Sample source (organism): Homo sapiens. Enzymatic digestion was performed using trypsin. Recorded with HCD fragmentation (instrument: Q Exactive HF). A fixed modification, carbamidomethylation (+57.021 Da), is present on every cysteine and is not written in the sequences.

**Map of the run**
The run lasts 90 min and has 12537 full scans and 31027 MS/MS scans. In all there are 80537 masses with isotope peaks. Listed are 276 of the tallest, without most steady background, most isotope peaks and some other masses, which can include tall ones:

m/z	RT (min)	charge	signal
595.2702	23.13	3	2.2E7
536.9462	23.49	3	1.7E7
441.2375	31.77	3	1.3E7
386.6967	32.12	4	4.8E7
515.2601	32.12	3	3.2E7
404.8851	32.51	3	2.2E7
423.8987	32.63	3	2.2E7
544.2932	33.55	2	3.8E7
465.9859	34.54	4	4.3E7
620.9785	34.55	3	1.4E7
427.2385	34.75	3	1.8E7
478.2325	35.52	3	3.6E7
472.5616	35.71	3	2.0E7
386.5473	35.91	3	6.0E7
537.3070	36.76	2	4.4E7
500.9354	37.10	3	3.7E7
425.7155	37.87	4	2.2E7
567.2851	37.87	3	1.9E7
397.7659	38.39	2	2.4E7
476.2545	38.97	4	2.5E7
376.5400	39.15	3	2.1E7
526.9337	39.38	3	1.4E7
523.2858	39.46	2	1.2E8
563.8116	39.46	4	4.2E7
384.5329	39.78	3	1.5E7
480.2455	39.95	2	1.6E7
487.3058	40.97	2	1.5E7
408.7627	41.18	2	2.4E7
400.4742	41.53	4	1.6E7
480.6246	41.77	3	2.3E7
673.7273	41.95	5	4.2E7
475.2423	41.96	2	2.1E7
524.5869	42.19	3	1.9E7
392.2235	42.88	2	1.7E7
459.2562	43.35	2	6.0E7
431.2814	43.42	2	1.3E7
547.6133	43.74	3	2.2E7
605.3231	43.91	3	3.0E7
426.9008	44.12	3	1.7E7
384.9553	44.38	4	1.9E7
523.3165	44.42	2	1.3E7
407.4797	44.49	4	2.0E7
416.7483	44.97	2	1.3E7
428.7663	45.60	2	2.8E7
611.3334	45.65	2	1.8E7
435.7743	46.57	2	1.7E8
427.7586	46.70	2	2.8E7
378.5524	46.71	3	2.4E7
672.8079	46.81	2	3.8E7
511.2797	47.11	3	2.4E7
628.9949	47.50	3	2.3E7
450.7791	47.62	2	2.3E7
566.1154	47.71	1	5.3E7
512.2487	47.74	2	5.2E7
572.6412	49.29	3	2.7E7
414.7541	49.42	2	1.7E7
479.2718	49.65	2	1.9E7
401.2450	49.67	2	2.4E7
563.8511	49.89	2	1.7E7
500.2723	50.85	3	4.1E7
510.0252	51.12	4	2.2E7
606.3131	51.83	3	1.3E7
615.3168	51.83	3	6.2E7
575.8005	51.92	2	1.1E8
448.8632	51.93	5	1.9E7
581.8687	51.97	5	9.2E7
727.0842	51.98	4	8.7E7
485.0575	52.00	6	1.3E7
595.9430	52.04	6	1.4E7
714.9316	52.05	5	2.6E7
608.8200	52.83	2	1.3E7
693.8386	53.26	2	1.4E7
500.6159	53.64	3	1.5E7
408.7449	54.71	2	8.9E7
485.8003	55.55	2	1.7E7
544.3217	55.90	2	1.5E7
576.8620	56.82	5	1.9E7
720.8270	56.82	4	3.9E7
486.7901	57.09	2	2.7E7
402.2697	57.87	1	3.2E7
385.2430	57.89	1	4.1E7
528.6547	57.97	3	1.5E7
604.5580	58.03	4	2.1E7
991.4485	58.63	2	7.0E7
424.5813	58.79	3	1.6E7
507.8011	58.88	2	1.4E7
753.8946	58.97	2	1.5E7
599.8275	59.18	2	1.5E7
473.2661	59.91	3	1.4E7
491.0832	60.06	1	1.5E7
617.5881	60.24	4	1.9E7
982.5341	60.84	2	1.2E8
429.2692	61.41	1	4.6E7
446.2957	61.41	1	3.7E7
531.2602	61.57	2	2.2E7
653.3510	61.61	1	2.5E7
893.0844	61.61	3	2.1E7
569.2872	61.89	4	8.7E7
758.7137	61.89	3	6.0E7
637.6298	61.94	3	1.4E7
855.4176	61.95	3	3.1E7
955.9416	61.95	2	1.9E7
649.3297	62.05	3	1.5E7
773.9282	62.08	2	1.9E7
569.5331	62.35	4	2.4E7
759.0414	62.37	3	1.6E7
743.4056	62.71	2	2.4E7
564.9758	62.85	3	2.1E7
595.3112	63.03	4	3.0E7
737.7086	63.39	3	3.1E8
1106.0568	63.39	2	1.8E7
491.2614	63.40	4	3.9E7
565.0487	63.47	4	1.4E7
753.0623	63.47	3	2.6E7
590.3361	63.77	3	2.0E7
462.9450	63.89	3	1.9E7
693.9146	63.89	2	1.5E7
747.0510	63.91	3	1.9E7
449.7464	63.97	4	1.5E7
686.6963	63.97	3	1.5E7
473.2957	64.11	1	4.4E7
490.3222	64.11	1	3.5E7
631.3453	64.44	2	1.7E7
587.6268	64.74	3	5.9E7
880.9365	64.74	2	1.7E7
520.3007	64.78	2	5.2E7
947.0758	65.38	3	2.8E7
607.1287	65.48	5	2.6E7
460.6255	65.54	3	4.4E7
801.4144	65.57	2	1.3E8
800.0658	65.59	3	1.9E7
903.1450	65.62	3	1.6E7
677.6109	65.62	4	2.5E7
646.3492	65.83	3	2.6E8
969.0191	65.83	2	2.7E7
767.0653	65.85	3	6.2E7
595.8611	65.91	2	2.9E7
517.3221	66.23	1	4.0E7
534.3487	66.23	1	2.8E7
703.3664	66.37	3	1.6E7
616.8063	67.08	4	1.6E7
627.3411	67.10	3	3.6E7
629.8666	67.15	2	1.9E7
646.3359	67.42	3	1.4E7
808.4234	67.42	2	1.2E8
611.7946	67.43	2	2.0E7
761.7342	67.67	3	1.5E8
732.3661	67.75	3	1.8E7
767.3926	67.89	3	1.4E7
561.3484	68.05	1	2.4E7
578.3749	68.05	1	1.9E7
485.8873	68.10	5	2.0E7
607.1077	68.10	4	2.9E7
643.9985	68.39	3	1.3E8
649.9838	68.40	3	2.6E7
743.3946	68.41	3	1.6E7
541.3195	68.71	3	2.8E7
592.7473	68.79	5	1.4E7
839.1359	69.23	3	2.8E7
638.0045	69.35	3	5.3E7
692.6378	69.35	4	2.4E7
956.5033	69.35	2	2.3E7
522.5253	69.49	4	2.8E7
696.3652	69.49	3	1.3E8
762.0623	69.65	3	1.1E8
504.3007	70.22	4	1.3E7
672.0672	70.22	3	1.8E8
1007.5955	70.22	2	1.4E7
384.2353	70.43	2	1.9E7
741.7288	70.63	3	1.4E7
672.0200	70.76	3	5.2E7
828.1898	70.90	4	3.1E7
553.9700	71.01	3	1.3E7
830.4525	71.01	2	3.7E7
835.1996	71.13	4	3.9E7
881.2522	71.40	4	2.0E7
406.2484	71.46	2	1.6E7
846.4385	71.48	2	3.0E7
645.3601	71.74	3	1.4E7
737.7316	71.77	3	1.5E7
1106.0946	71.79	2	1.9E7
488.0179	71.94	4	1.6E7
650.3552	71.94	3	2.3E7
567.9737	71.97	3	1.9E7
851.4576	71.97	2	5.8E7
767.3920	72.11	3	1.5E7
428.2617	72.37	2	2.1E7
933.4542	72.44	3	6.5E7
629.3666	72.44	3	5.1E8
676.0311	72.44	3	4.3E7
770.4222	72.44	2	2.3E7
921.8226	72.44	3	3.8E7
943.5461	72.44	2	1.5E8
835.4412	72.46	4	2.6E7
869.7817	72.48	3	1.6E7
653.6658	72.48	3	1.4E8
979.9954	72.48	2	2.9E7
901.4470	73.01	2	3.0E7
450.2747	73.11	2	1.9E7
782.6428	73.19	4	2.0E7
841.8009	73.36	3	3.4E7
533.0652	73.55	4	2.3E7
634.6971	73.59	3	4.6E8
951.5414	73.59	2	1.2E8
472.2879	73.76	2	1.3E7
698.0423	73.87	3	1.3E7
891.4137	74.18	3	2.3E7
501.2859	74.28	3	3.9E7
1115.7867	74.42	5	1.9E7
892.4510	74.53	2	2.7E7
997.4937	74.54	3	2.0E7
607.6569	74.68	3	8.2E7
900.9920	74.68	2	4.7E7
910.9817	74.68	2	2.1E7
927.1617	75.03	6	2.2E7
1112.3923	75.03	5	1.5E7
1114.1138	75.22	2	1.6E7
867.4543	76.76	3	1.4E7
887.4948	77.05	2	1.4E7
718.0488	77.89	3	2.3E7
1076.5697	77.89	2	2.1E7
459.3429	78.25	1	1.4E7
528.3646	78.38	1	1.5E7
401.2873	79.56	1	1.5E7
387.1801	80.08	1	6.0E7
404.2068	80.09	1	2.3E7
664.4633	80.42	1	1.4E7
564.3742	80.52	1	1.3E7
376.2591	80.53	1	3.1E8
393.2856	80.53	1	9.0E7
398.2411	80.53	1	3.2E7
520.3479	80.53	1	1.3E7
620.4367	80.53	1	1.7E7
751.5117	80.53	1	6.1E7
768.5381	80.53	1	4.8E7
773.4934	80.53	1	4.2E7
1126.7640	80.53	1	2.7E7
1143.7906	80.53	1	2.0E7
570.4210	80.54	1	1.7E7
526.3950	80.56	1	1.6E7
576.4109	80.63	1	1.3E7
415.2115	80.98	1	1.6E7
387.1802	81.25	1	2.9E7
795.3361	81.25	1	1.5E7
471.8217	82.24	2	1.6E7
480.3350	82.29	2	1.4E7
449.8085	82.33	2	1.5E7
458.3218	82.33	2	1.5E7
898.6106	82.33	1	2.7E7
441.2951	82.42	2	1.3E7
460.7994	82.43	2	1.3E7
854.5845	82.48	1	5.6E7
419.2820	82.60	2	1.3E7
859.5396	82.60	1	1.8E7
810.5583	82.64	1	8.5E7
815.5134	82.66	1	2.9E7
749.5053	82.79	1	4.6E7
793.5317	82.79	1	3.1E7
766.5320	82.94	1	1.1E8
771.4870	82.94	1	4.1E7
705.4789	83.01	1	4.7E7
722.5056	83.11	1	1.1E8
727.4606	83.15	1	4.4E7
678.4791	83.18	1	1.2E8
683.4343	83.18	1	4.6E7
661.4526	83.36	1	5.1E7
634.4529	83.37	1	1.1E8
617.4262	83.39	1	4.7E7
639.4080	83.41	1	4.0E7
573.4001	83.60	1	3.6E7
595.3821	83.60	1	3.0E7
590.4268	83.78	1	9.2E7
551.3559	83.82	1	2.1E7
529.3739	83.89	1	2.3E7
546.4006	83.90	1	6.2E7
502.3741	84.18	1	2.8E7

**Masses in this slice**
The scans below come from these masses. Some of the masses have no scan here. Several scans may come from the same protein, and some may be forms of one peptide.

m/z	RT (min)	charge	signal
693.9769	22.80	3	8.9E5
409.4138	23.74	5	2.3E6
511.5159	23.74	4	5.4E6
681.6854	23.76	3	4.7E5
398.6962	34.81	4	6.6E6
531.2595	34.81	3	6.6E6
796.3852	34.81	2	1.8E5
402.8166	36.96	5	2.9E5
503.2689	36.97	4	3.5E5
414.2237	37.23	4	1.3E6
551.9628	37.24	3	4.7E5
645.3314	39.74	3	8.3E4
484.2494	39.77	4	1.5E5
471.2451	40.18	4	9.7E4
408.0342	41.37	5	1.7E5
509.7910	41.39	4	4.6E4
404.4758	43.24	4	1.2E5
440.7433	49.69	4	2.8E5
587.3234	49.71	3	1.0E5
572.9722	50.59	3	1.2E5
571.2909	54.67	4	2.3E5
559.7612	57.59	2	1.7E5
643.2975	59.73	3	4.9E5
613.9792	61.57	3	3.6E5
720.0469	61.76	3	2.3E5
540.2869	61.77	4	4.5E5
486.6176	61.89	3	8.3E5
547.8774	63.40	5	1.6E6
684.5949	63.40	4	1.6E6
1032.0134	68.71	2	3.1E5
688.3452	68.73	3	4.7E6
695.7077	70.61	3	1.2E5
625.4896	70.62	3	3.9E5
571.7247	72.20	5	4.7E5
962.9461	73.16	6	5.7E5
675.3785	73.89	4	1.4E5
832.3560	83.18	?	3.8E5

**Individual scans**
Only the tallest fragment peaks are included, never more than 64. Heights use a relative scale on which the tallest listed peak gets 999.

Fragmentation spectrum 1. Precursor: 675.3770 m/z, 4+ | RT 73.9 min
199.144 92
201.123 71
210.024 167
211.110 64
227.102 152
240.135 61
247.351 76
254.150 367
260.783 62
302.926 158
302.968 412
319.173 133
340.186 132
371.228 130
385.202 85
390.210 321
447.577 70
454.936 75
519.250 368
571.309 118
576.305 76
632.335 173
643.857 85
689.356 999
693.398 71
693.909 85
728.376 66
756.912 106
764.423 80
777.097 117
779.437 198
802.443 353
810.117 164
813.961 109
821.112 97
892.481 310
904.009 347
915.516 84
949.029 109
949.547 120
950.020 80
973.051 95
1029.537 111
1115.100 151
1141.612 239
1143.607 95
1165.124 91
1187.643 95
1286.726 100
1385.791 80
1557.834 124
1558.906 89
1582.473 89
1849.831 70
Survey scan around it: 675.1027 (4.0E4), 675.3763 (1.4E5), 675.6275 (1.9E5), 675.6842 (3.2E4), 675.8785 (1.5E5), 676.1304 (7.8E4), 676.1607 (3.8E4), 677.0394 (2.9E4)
Fragment matches:
m/z 319.17: y3 +GSR
m/z 390.21: y4 +A
m/z 519.25: y5 +E
m/z 632.34: y6 +L
m/z 689.36: y7 +G
m/z 802.44: y8 +L
m/z 915.52: y9 +L
m/z 1141.61: y11 +PE
m/z 571.31: y11++
m/z 904.01: y17++
m/z 1115.10: y21++
m/z 371.23: b4
m/z 892.48: b9
m/z 779.44: b15++
m/z 949.03: b18++ +PEL
m/z 254.15: b3-H2O
m/z 199.14: internal VV
m/z 201.12: internal TV
m/z 227.10: internal PE
m/z 340.19: internal LPE
Peptide: ATVVVGDLHPLRDALPELLGLEAGSR (high)

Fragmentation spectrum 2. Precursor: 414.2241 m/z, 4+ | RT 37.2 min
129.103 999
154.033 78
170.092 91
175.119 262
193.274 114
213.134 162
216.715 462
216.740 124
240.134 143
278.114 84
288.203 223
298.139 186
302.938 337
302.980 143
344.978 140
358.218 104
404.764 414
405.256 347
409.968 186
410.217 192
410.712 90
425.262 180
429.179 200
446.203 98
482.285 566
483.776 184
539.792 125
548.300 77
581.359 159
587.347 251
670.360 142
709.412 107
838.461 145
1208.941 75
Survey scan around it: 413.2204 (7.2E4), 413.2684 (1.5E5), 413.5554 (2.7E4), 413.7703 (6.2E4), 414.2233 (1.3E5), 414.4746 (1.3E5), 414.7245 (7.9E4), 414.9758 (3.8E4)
Fragment matches:
m/z 175.12: y1 +R
m/z 288.20: y2 +I
m/z 425.26: y3 +H
m/z 213.13: y3++
m/z 482.29: y4 +G
m/z 581.36: y5 +V
m/z 709.41: y6 +Q
m/z 838.46: y7 +E
m/z 483.78: y8++ +K
m/z 548.30: y9++ +E
m/z 670.36: y11++ +ML
m/z 446.20: b4
m/z 539.79: y9-NH3++
m/z 298.14: b3-NH3
m/z 429.18: b4-NH3
m/z 409.97: p-NH3++++
m/z 410.22: p-NH3++++ 13C
Peptide: KADMLEKEQVGHIR (very high)

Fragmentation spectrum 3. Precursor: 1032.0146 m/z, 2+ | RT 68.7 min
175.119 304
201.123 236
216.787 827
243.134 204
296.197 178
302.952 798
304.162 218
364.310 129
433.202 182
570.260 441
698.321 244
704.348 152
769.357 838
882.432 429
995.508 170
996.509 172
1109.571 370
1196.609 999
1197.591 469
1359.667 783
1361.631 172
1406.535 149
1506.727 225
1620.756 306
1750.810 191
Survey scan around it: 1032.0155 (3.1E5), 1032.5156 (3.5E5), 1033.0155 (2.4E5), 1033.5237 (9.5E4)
Fragment matches:
m/z 175.12: y1 +R
m/z 304.16: y2 +E
m/z 433.20: y3 +E
m/z 570.26: y4 +H
m/z 698.32: y5 +Q
m/z 769.36: y6 +A
m/z 882.43: y7 +I
m/z 995.51: y8 +L
m/z 1109.57: y9 +N
m/z 1196.61: y10 +S
m/z 1359.67: y11 +Y
m/z 1506.73: y12 +F
m/z 1620.76: y13 +N
m/z 201.12: b2 +VT
m/z 704.35: b6
m/z 296.20: b3-H2O
m/z 243.13: internal LE
m/z 996.51: y8 13C
Peptide: VTLENFYSNLIAQHEER (very high)

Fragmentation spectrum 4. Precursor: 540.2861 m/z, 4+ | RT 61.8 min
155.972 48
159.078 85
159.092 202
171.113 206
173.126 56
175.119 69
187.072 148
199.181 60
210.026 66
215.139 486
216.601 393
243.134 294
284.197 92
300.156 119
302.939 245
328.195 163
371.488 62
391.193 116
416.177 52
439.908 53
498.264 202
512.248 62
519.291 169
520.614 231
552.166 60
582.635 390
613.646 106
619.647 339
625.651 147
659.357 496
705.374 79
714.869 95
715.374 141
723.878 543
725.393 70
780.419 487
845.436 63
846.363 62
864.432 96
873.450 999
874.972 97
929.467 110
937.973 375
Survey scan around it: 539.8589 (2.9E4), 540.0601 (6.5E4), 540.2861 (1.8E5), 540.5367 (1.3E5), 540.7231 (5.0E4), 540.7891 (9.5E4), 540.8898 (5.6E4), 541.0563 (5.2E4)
Fragment matches:
m/z 175.12: y1 +R
m/z 391.19: y3 +SE
m/z 519.29: y4 +K
m/z 705.37: y5 +W
m/z 659.36: y12++
m/z 439.91: y12+++
m/z 723.88: y13++ +E
m/z 780.42: y14++ +L
m/z 520.61: y14+++
m/z 873.45: y16++ +GE
m/z 582.64: y16+++
m/z 937.97: y17++ +E
m/z 625.65: y17+++
m/z 171.11: b2 +GI
m/z 284.20: b3 +L
m/z 845.44: y7-H2O
m/z 714.87: y13-H2O++
m/z 929.47: y17-NH3++
m/z 159.08: internal GT
m/z 187.07: internal EG
m/z 215.14: internal LE-CO
m/z 243.13: internal LE
m/z 300.16: internal LEG
m/z 159.09: Imm-W
m/z 715.37: y13-H2O++ 13C
Peptide: GILEGELEGIRGAGTWKSER (very high)

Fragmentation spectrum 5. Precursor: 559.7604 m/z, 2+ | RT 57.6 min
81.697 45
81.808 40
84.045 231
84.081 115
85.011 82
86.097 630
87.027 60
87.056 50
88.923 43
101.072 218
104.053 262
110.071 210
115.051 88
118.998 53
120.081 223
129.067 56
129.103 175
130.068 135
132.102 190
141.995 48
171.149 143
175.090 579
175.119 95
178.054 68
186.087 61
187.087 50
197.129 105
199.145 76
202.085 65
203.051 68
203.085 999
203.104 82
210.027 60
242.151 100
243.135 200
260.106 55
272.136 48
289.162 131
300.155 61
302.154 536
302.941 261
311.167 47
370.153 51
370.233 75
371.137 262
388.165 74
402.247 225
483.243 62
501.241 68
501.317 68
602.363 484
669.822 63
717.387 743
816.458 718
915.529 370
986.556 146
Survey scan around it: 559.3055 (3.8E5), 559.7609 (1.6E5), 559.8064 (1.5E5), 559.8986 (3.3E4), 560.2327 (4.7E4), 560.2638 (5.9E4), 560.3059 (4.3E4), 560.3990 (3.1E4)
Fragment matches:
m/z 132.10: y1 +L
m/z 260.11: b2 +QM
m/z 388.17: b3 +Q
m/z 501.24: b4 +L
m/z 242.15: y2-H2O
m/z 243.14: y2-NH3
m/z 300.16: y3-NH3
m/z 370.15: b3-H2O
m/z 371.14: b3-NH3
m/z 483.24: b4-H2O
m/z 101.07: a1
m/z 84.05: Imm-E-H2O
m/z 86.10: Imm-L/I
m/z 104.05: Imm-M
Peptide: QMQLEDGGQL (high)

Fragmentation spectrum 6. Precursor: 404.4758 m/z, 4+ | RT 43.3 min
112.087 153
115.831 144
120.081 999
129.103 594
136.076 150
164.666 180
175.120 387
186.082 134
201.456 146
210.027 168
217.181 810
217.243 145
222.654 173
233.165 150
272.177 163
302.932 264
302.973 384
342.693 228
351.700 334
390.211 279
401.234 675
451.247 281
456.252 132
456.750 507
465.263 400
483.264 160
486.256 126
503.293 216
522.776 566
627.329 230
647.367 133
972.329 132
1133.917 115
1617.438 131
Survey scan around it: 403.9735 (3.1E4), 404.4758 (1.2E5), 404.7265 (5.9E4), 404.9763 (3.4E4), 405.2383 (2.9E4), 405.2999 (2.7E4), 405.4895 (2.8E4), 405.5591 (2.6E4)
Fragment matches:
m/z 175.12: y1 +R
m/z 222.65: y3++ +LR
m/z 351.70: y5++ +EE
m/z 401.23: y6++ +V
m/z 465.26: y7++ +Q
m/z 522.78: y8++ +D
m/z 342.69: y5-H2O++
m/z 456.75: y7-NH3++
m/z 112.09: Imm-R-NH3
Peptide: IKETVDQVEELRR (very high)

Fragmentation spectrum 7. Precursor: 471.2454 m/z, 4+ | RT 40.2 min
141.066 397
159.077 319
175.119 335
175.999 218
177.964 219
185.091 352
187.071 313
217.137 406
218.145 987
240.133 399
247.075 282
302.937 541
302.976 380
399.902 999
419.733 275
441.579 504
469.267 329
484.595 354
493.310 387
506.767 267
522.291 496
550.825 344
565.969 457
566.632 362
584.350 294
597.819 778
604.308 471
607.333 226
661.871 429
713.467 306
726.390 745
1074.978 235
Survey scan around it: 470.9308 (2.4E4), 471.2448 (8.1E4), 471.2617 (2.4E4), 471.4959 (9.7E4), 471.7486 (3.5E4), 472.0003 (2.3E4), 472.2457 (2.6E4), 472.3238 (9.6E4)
Fragment matches:
m/z 175.12: y1 +R
m/z 419.73: y7++
m/z 469.27: y8++ +V
m/z 597.82: y10++ +EQ
m/z 661.87: y11++ +K
m/z 441.58: y11+++
m/z 726.39: y12++ +E
m/z 484.60: y12+++
m/z 522.29: y13+++ +L
m/z 565.97: y14+++ +M
m/z 604.31: y15+++ +D
m/z 187.07: b2 +AD
m/z 159.08: a2
m/z 247.08: internal DM
Peptide: ADMLEKEQVGHIRAER (very high)

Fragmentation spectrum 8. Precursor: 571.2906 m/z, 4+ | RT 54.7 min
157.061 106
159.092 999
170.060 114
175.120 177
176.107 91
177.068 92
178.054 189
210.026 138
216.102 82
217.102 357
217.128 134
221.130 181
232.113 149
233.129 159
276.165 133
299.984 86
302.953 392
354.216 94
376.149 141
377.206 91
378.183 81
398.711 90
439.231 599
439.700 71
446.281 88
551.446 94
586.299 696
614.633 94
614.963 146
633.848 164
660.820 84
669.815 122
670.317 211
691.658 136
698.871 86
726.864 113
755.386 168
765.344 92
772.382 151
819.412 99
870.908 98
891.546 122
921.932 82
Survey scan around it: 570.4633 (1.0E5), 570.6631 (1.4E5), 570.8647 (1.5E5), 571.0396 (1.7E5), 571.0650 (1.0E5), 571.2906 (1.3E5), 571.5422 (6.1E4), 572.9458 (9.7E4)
Fragment matches:
m/z 175.12: y1 +R
m/z 276.17: y2 +T
m/z 439.23: y3 +Y
m/z 586.30: y4 +F
m/z 772.38: y5 +W
m/z 354.22: b6++
m/z 891.55: b8 +LA
m/z 446.28: b8++
m/z 633.85: b11++ +PYD
m/z 755.39: b13++ +EN
m/z 378.18: y5-NH3++
m/z 376.15: internal PYD
m/z 159.09: Imm-W
Peptide: LAKHKELAPYDENWFYTR at M+1 (high)

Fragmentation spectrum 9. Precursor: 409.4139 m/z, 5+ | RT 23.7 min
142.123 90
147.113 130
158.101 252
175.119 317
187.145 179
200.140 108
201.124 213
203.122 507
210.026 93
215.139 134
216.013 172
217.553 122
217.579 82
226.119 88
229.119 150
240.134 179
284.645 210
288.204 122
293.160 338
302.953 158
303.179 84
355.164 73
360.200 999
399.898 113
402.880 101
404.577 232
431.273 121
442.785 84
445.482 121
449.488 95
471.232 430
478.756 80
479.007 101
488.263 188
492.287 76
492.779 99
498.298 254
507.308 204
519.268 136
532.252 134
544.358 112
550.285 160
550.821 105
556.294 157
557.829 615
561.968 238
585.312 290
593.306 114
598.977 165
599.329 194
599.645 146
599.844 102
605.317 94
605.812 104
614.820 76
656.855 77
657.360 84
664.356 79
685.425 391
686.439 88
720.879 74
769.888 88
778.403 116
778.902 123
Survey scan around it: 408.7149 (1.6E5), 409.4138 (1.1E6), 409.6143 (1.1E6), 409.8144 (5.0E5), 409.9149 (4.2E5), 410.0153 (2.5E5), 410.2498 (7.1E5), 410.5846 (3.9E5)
Fragment matches:
m/z 175.12: y1 +R
m/z 303.18: y2 +Q
m/z 360.20: y3 +G
m/z 585.31: y5 +PQ
m/z 293.16: y5++
m/z 399.90: y11+++
m/z 656.86: y12++ +D
m/z 720.88: y13++ +Q
m/z 561.97: y15+++ +KD
m/z 778.40: b14++
m/z 519.27: b14+++
m/z 284.65: y5-NH3++
m/z 471.23: b4-NH3
m/z 769.89: b14-NH3++
m/z 203.12: a2
m/z 657.36: y12++ 13C
m/z 778.90: b14++ 13C
Peptide: MVEKDQDGGRKLTPQGQR (very high)

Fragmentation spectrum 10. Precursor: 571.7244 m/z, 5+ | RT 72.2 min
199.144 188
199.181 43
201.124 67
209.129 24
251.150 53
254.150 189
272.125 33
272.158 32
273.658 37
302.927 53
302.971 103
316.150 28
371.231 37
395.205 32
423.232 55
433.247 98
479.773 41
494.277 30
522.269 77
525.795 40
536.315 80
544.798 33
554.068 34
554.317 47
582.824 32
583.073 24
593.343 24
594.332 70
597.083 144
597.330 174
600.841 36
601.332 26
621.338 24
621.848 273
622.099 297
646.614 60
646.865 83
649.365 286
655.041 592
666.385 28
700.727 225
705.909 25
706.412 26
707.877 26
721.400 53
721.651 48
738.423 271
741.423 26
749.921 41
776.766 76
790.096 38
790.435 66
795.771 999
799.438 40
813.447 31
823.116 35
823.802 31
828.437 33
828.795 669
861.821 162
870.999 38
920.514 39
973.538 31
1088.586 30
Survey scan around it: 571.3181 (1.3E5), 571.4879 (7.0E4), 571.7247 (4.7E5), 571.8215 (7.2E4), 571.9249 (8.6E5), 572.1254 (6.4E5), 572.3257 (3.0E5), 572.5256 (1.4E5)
Fragment matches:
m/z 273.66: y5++
m/z 423.23: y8++ +GLE
m/z 479.77: y9++ +L
m/z 536.32: y10++ +L
m/z 600.84: y11++ +E
m/z 649.37: y12++ +P
m/z 433.25: y12+++
m/z 705.91: y13++ +L
m/z 741.42: y14++ +A
m/z 655.04: y18+++
m/z 700.73: y19+++ +H
m/z 738.42: y20+++ +L
m/z 776.77: y21+++ +D
m/z 795.77: y22+++ +G
m/z 828.80: y23+++ +V
m/z 861.82: y24+++ +V
m/z 272.16: b3 +ATV
m/z 371.23: b4 +V
m/z 828.44: y8-NH3
m/z 790.44: y15-NH3++
m/z 973.54: y18-NH3++
m/z 254.15: b3-H2O
m/z 199.14: internal VV
m/z 201.12: internal TV
m/z 251.15: internal LH
m/z 272.13: internal VGD
m/z 706.41: y13++ 13C
Peptide: ATVVVGDLHPLRDALPELLGLEAGSRR (very high)

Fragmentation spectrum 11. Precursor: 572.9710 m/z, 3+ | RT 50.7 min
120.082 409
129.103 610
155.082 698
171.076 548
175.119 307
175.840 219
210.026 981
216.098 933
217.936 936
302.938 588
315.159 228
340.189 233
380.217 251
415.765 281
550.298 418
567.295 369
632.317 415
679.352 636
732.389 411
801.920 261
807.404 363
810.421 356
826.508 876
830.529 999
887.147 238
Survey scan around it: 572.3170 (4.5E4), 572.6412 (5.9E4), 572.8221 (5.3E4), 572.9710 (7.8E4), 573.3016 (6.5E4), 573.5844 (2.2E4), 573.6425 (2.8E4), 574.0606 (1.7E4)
Fragment matches:
m/z 175.12: y1 +R
m/z 550.30: y4 +EFV
m/z 679.35: y5 +Q[Deamidated]
m/z 807.40: y6 +Q
m/z 632.32: y10++
m/z 732.39: y12++ +TV
m/z 810.42: y14++ +GV
m/z 155.08: b2 +PG
m/z 801.92: y14-NH3++
m/z 340.19: b7-H2O++
m/z 567.30: p-NH3+++
m/z 120.08: Imm-F
Peptide: PGVTVKDVNQQ[Deamidated]EFVR (high) / PGVTVKDVNQ[Deamidated]QEFVR (very low)
Positional isomers that this scan does not fully resolve.

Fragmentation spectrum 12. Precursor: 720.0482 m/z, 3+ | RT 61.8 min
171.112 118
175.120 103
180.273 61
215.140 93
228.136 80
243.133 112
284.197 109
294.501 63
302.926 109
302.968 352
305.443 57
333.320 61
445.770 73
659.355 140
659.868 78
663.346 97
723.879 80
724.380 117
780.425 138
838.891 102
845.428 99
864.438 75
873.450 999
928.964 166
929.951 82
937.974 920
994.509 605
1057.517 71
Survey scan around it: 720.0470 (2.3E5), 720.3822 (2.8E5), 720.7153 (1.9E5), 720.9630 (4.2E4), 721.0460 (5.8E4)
The same neutral mass as scan 4, at another charge and at about the same time. Shared peaks include that scan's b2, b3, y1, y12++, y13++, y14++, y16++ and y17++.
Fragment matches:
m/z 175.12: y1 +R
m/z 659.36: y12++
m/z 723.88: y13++ +E
m/z 780.43: y14++ +L
m/z 873.45: y16++ +GE
m/z 937.97: y17++ +E
m/z 994.51: y18++ +L
m/z 663.35: y18+++
m/z 171.11: b2 +GI
m/z 284.20: b3 +L
m/z 845.43: y7-H2O
m/z 864.44: y16-H2O++
m/z 928.96: y17-H2O++
m/z 215.14: internal LE-CO
m/z 243.13: internal LE
m/z 724.38: y13++ 13C
Peptide: GILEGELEGIRGAGTWKSER (high)

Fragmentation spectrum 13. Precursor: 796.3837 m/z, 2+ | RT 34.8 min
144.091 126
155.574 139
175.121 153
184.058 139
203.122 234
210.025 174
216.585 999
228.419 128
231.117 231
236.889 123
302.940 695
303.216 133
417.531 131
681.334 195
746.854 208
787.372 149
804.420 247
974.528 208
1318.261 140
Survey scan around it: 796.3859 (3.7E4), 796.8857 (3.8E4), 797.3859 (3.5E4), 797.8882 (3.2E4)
Fragment matches:
m/z 175.12: y1 +R
m/z 303.22: y2 +K
m/z 804.42: y6
m/z 974.53: y8 +GL
m/z 681.33: y11++ +EEE
m/z 746.85: y12++ +M
m/z 231.12: b2 +VM
m/z 203.12: a2
m/z 787.37: p-H2O++
Peptide: VMEEEGLKDEEKR (very high)

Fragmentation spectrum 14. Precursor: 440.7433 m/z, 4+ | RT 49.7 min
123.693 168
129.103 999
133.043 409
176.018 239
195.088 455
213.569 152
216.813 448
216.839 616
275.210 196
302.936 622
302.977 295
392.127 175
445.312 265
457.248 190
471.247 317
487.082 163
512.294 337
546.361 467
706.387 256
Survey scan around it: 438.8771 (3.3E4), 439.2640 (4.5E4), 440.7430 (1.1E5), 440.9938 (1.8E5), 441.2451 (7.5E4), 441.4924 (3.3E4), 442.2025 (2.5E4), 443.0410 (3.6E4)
Fragment matches:
m/z 275.21: y2 +KK
m/z 445.31: y4 +GL
m/z 546.36: y5 +T
m/z 706.39: y6 +C
m/z 512.29: y9++ +FGL
m/z 195.09: b2 +GH
m/z 471.25: b9++
m/z 129.10: y1-H2O
m/z 133.04: Imm-C(cam)
Peptide: GHVKLSDFGLCTGLKK (high)

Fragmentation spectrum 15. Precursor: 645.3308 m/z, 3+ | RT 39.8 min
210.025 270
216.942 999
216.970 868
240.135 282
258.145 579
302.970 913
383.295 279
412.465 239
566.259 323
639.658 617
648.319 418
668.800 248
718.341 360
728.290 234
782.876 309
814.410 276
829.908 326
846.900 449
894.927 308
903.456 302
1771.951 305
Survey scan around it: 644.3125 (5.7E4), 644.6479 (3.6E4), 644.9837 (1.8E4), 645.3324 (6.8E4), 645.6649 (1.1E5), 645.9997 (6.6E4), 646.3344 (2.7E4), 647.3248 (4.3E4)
Fragment matches:
m/z 648.32: y5
m/z 668.80: y11++
m/z 718.34: y12++ +V
m/z 846.90: y14++ +EK
m/z 903.46: y15++ +L
m/z 829.91: b14++
m/z 258.15: y2-H2O
m/z 894.93: y15-NH3++
m/z 639.66: p-NH3+++
Peptide: KLEKVMEEEGLKDEEK (high)

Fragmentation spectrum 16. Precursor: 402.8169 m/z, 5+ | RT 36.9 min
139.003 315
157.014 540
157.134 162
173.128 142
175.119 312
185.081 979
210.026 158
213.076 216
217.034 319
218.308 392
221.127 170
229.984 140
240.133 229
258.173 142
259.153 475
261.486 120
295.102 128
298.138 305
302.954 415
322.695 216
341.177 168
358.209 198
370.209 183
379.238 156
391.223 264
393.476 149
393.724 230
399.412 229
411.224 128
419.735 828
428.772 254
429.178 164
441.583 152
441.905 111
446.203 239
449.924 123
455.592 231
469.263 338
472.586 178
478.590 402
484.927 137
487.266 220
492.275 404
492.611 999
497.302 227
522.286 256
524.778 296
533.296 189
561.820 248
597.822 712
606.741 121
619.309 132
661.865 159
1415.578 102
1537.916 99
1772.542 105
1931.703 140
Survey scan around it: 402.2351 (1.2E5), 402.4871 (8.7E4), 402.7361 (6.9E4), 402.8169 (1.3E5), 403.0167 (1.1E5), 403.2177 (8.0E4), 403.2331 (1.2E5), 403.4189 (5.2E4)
Against scan 7, the neutral mass is about 128.10 Da heavier. The peaks in common include scan 7's y1, y7++, y8++, y10++, y11++, y11+++ and y13+++.
Fragment matches:
m/z 175.12: y1 +R
m/z 322.70: y5++
m/z 391.22: y6++ +H
m/z 419.74: y7++ +G
m/z 469.26: y8++ +V
m/z 533.30: y9++ +Q
m/z 597.82: y10++ +E
m/z 661.87: y11++ +K
m/z 441.58: y11+++
m/z 522.29: y13+++ +LE
m/z 446.20: b4
m/z 411.22: y7-NH3++
m/z 524.78: y9-NH3++
m/z 298.14: b3-NH3
m/z 429.18: b4-NH3
m/z 399.41: p-NH3^5
Peptide: KADMLEKEQVGHIRAER (very high)

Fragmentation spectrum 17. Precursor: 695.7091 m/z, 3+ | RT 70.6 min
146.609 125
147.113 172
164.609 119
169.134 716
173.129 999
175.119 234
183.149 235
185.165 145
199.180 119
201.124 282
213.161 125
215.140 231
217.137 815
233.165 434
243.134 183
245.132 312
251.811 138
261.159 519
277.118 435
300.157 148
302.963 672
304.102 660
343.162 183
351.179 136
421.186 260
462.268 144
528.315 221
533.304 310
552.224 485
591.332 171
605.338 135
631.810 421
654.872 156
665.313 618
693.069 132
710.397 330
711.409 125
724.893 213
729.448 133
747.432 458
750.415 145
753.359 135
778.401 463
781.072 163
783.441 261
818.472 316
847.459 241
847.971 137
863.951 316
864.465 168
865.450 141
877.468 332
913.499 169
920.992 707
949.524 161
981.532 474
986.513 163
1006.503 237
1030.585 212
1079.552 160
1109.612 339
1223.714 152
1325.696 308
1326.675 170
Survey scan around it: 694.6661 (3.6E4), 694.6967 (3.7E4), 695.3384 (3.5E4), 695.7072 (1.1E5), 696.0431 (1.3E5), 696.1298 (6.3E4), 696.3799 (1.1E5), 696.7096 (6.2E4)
Fragment matches:
m/z 175.12: y1 +R
m/z 462.27: y4 +TVS
m/z 533.30: y5 +A
m/z 747.43: y7 +TL
m/z 818.47: y8 +A
m/z 981.53: y9 +Y
m/z 847.46: y15++
m/z 920.99: y16++ +F
m/z 986.51: y17++ +M
m/z 245.13: b2 +IM
m/z 724.89: y13-NH3++
m/z 217.14: a2
m/z 343.16: internal VQD
Peptide: IMFEVQDLKYATLATVSR (very high)
Probably mixed in: FLVHNVKELEVLLMCNK, 3+, precursor 696.04. Ions: y1 147.11, b2 261.16, y3 421.19, y4 552.22, y5 665.31, b6 710.40, y7 877.47, y8 1006.50

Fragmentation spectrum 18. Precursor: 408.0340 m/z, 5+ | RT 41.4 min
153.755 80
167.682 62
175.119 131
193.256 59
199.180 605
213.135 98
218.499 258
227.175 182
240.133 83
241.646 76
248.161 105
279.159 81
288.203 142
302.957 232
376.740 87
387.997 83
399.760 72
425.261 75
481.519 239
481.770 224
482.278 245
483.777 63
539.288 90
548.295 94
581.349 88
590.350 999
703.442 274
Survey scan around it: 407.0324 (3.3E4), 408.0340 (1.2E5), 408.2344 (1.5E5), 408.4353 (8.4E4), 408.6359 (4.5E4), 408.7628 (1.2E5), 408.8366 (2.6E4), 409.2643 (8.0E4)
Against scan 2, this peptide measures about 382.27 Da heavier. Recurring here: scan 2's y1, y2, y3, y3++, y4, y5, y8++ and y9++.
Fragment matches:
m/z 175.12: y1 +R
m/z 288.20: y2 +I
m/z 425.26: y3 +H
m/z 213.14: y3++
m/z 482.28: y4 +G
m/z 241.65: y4++
m/z 581.35: y5 +V
m/z 483.78: y8++ +KEQ
m/z 548.30: y9++ +E
m/z 227.18: b2 +IL
m/z 539.29: y9-H2O++
m/z 199.18: a2
Peptide: ILRKADMLEKEQVGHIR (very high)

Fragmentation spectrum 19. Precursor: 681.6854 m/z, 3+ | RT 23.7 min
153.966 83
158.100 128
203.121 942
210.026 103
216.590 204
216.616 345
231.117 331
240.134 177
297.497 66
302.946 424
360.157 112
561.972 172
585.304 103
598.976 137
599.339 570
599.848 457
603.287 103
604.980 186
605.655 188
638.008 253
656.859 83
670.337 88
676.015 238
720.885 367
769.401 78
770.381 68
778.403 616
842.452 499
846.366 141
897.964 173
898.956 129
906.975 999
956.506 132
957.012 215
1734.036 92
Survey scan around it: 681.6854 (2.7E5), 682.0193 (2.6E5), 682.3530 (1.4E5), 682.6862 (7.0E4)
Same neutral mass as scan 9, in a different charge state and at about the same time. Shared peaks include that scan's b14++, y5, y12++, y13++ and y15+++.
Fragment matches:
m/z 585.30: y5
m/z 599.34: y11++
m/z 656.86: y12++ +D
m/z 720.89: y13++ +Q
m/z 842.45: y15++ +KD
m/z 561.97: y15+++
m/z 906.98: y16++ +E
m/z 604.98: y16+++
m/z 956.51: y17++ +V
m/z 638.01: y17+++
m/z 231.12: b2 +MV
m/z 360.16: b3 +E
m/z 603.29: b5 +KD
m/z 846.37: b7 +QD
m/z 778.40: b14++
m/z 897.96: y16-H2O++
m/z 670.34: b12-H2O++
m/z 769.40: b14-H2O++
m/z 203.12: a2
m/z 676.02: p-NH3+++
m/z 957.01: y17++ 13C
Peptide: MVEKDQDGGRKLTPQGQR (high)

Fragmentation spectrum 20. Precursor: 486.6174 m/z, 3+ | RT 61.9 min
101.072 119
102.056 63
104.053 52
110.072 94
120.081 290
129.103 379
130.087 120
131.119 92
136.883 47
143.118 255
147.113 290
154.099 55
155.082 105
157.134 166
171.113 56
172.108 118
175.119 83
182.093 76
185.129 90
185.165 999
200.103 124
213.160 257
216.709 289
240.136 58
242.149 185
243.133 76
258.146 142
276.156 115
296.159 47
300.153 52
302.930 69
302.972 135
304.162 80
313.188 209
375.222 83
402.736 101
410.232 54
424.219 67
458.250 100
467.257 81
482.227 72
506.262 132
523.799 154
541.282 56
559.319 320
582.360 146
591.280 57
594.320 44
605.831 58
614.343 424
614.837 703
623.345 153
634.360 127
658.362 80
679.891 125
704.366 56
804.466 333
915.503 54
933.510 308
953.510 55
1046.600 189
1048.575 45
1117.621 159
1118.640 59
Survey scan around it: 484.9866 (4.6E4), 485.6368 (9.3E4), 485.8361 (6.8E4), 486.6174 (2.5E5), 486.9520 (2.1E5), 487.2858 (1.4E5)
Fragment matches:
m/z 147.11: y1 +K
m/z 276.16: y2 +E
m/z 375.22: y3 +V
m/z 506.26: y4 +M
m/z 634.36: y5 +K
m/z 804.47: y7 +GL
m/z 402.74: y7++
m/z 933.51: y8 +E
m/z 467.26: y8++
m/z 1046.60: y9 +L
m/z 523.80: y9++
m/z 1117.62: y10 +A
m/z 559.32: y10++
m/z 623.35: y11++ +Q
m/z 679.89: y12++ +L
m/z 213.16: b2 +VL
m/z 129.10: y1-H2O
m/z 130.09: y1-NH3
m/z 258.15: y2-H2O
m/z 915.50: y8-H2O
m/z 458.25: y8-H2O++
m/z 614.34: y11-H2O++
m/z 614.84: y11-NH3++
m/z 185.17: a2
m/z 143.12: internal GL-CO
m/z 157.13: internal AL-CO
m/z 171.11: internal GL
m/z 172.11: internal QA-CO
m/z 185.13: internal AL
m/z 200.10: internal QA
m/z 242.15: internal LQ
m/z 243.13: internal LE
m/z 300.15: internal LEG
m/z 313.19: internal LQA
m/z 101.07: Imm-Q
m/z 102.06: Imm-E
m/z 104.05: Imm-M
Peptide: VLQALEGLKMVEK (very high)

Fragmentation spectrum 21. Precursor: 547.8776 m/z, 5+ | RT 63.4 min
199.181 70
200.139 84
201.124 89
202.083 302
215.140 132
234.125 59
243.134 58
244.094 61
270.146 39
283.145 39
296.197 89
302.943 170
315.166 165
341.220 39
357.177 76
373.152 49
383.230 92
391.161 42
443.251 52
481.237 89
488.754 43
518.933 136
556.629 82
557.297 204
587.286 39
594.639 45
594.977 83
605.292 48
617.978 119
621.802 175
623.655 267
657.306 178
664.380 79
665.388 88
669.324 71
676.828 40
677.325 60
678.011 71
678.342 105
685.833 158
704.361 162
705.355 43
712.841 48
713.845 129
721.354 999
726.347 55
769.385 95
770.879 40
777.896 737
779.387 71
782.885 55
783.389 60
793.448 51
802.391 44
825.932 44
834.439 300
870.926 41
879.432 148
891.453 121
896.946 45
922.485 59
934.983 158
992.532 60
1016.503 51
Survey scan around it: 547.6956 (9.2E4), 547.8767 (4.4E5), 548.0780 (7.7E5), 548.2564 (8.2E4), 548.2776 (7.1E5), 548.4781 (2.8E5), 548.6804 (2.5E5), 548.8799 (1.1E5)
Fragment matches:
m/z 488.75: y7++
m/z 621.80: y9++ +HE
m/z 685.83: y10++ +Q
m/z 721.35: y11++ +A
m/z 481.24: y11+++
m/z 777.90: y12++ +I
m/z 518.93: y12+++
m/z 834.44: y13++ +L
m/z 556.63: y13+++
m/z 891.45: y14++ +N
m/z 594.64: y14+++
m/z 934.98: y15++ +S
m/z 623.66: y15+++
m/z 1016.50: y16++ +Y
m/z 678.01: y16+++
m/z 879.43: y21+++
m/z 201.12: b2 +VT
m/z 443.25: b4 +LE
m/z 557.30: b5 +N
m/z 704.36: b6 +F
m/z 676.83: y10-H2O++
m/z 677.33: y10-NH3++
m/z 712.84: y11-NH3++
m/z 769.39: y12-NH3++
m/z 825.93: y13-NH3++
m/z 296.20: b3-H2O
m/z 202.08: internal SN
m/z 215.14: internal TL
m/z 243.13: internal LE
m/z 244.09: internal EN
m/z 315.17: internal SNL
m/z 341.22: internal NLI
m/z 357.18: internal LEN
m/z 373.15: internal ENF-H2O
m/z 391.16: internal ENF
m/z 594.98: y14+++ 13C
m/z 678.34: y16+++ 13C
Peptide: VTLENFYSNLIAQHEEREMRQK (very high)

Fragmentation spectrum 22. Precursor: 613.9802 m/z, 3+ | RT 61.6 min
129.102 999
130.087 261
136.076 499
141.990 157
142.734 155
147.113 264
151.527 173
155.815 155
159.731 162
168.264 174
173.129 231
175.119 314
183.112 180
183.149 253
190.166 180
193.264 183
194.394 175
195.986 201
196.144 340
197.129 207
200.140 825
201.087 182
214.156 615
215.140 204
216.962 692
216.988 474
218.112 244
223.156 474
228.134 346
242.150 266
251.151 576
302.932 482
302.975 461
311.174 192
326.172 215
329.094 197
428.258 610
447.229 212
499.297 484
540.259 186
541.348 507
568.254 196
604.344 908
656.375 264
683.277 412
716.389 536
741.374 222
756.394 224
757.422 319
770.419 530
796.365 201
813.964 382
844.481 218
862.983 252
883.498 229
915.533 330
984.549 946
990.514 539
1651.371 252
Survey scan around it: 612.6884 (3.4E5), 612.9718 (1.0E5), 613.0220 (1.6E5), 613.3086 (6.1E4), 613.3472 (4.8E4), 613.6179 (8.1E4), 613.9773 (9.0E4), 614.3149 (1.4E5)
Fragment matches:
m/z 147.11: y1 +K
m/z 716.39: y6
m/z 844.48: y7 +K
m/z 915.53: y8 +A
m/z 251.15: b2 +HL
m/z 568.25: b5 +DMA
m/z 683.28: b6 +D
m/z 796.37: b7 +L
m/z 129.10: y1-H2O
m/z 130.09: y1-NH3
m/z 223.16: a2
m/z 540.26: a5
Peptide: HLDMADLEAKLQEAQK (very high)

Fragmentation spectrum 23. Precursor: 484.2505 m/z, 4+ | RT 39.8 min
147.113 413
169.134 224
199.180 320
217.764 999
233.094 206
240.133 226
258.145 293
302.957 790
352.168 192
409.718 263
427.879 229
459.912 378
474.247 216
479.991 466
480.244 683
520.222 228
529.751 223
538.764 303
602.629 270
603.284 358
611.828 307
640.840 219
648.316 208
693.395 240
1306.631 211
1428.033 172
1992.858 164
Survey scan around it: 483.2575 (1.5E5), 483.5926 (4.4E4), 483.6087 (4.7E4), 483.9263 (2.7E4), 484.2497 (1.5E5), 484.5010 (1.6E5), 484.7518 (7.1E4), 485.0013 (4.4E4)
Fragment matches:
m/z 147.11: y1 +K
m/z 520.22: y4 +DEE
m/z 648.32: y5 +K
m/z 409.72: y7++ +GL
m/z 538.76: y9++ +EE
m/z 603.28: y10++ +E
m/z 602.63: y15+++
m/z 258.15: y2-H2O
m/z 529.75: y9-H2O++
m/z 479.99: p-NH3++++
m/z 480.24: p-NH3++++ 13C
Peptide: KLEKVMEEEGLKDEEK (high)

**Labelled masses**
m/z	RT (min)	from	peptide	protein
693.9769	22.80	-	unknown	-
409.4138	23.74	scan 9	MVEKDQDGGRKLTPQGQR	RPS19
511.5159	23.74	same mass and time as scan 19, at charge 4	MVEKDQDGGRKLTPQGQR	RPS19
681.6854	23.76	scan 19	MVEKDQDGGRKLTPQGQR	RPS19
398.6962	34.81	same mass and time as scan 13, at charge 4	VMEEEGLKDEEKR	STK38
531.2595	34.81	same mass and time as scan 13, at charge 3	VMEEEGLKDEEKR	STK38
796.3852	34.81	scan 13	VMEEEGLKDEEKR	STK38
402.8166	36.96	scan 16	KADMLEKEQVGHIRAER	STK38
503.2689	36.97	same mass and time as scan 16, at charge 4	KADMLEKEQVGHIRAER	STK38
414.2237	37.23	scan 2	KADMLEKEQVGHIR	STK38
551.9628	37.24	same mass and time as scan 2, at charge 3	KADMLEKEQVGHIR	STK38
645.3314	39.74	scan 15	KLEKVMEEEGLKDEEK	STK38
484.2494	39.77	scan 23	KLEKVMEEEGLKDEEK	STK38
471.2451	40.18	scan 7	ADMLEKEQVGHIRAER	STK38
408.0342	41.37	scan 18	ILRKADMLEKEQVGHIR	STK38
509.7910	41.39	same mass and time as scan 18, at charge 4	ILRKADMLEKEQVGHIR	STK38
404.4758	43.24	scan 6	IKETVDQVEELRR	DYNC1H1
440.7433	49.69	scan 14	GHVKLSDFGLCTGLKK	STK38 (or a close relative)
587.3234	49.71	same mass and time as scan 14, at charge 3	GHVKLSDFGLCTGLKK	STK38 (or a close relative)
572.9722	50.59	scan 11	PGVTVKDVNQQ[Deamidated]EFVR (site uncertain)	RPS19
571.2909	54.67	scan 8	LAKHKELAPYDENWFYTR at M+1	RPS19
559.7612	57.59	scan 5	QMQLEDGGQL	SLX9
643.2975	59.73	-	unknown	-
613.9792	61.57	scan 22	HLDMADLEAKLQEAQK	GCAT
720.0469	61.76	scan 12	GILEGELEGIRGAGTWKSER	GCAT
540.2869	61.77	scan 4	GILEGELEGIRGAGTWKSER	GCAT
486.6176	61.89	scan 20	VLQALEGLKMVEK	RPS19
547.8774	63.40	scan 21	VTLENFYSNLIAQHEEREMRQK	STK38
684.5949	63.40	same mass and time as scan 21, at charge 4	VTLENFYSNLIAQHEEREMRQK	STK38
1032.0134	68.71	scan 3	VTLENFYSNLIAQHEER	STK38
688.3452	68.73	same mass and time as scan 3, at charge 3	VTLENFYSNLIAQHEER	STK38
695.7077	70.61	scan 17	IMFEVQDLKYATLATVSR	DYNC1H1
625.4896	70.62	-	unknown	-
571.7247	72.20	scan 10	ATVVVGDLHPLRDALPELLGLEAGSRR	SLX9
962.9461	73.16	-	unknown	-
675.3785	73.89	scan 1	ATVVVGDLHPLRDALPELLGLEAGSR	SLX9
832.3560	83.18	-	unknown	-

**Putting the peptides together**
- Scans 1, 5 and 10: 3 peptides of Ribosome biogenesis protein SLX9 homolog (SLX9, Q9NSI2). These scans cover residues 137-163 and 221-230 of its 230 residues.
- Scans 2, 3, 7, 13, 14, 15, 16, 18, 21 and 23: 9 peptides of Serine/threonine-protein kinase 38 (STK38, Q15208). These scans cover residues 25-63, 119-138 and 224-239 of its 465 residues. 1 of the peptides could also come from a close relative.
- Scans 4, 12 and 22: 2 peptides of 2-amino-3-ketobutyrate coenzyme A ligase, mitochondrial (GCAT, O75600). These scans cover residues 29-48 and 178-193 of its 419 residues.
- Scans 6 and 17: 2 peptides of Cytoplasmic dynein 1 heavy chain 1 (DYNC1H1, Q14204). These scans cover residues 2341-2358 and 3208-3220 of its 4646 residues.
- Scans 8, 9, 11, 19 and 20: 4 peptides of Small ribosomal subunit protein eS19 (RPS19, P39019). These scans cover residues 2-16, 39-56 and 103-129 of its 145 residues.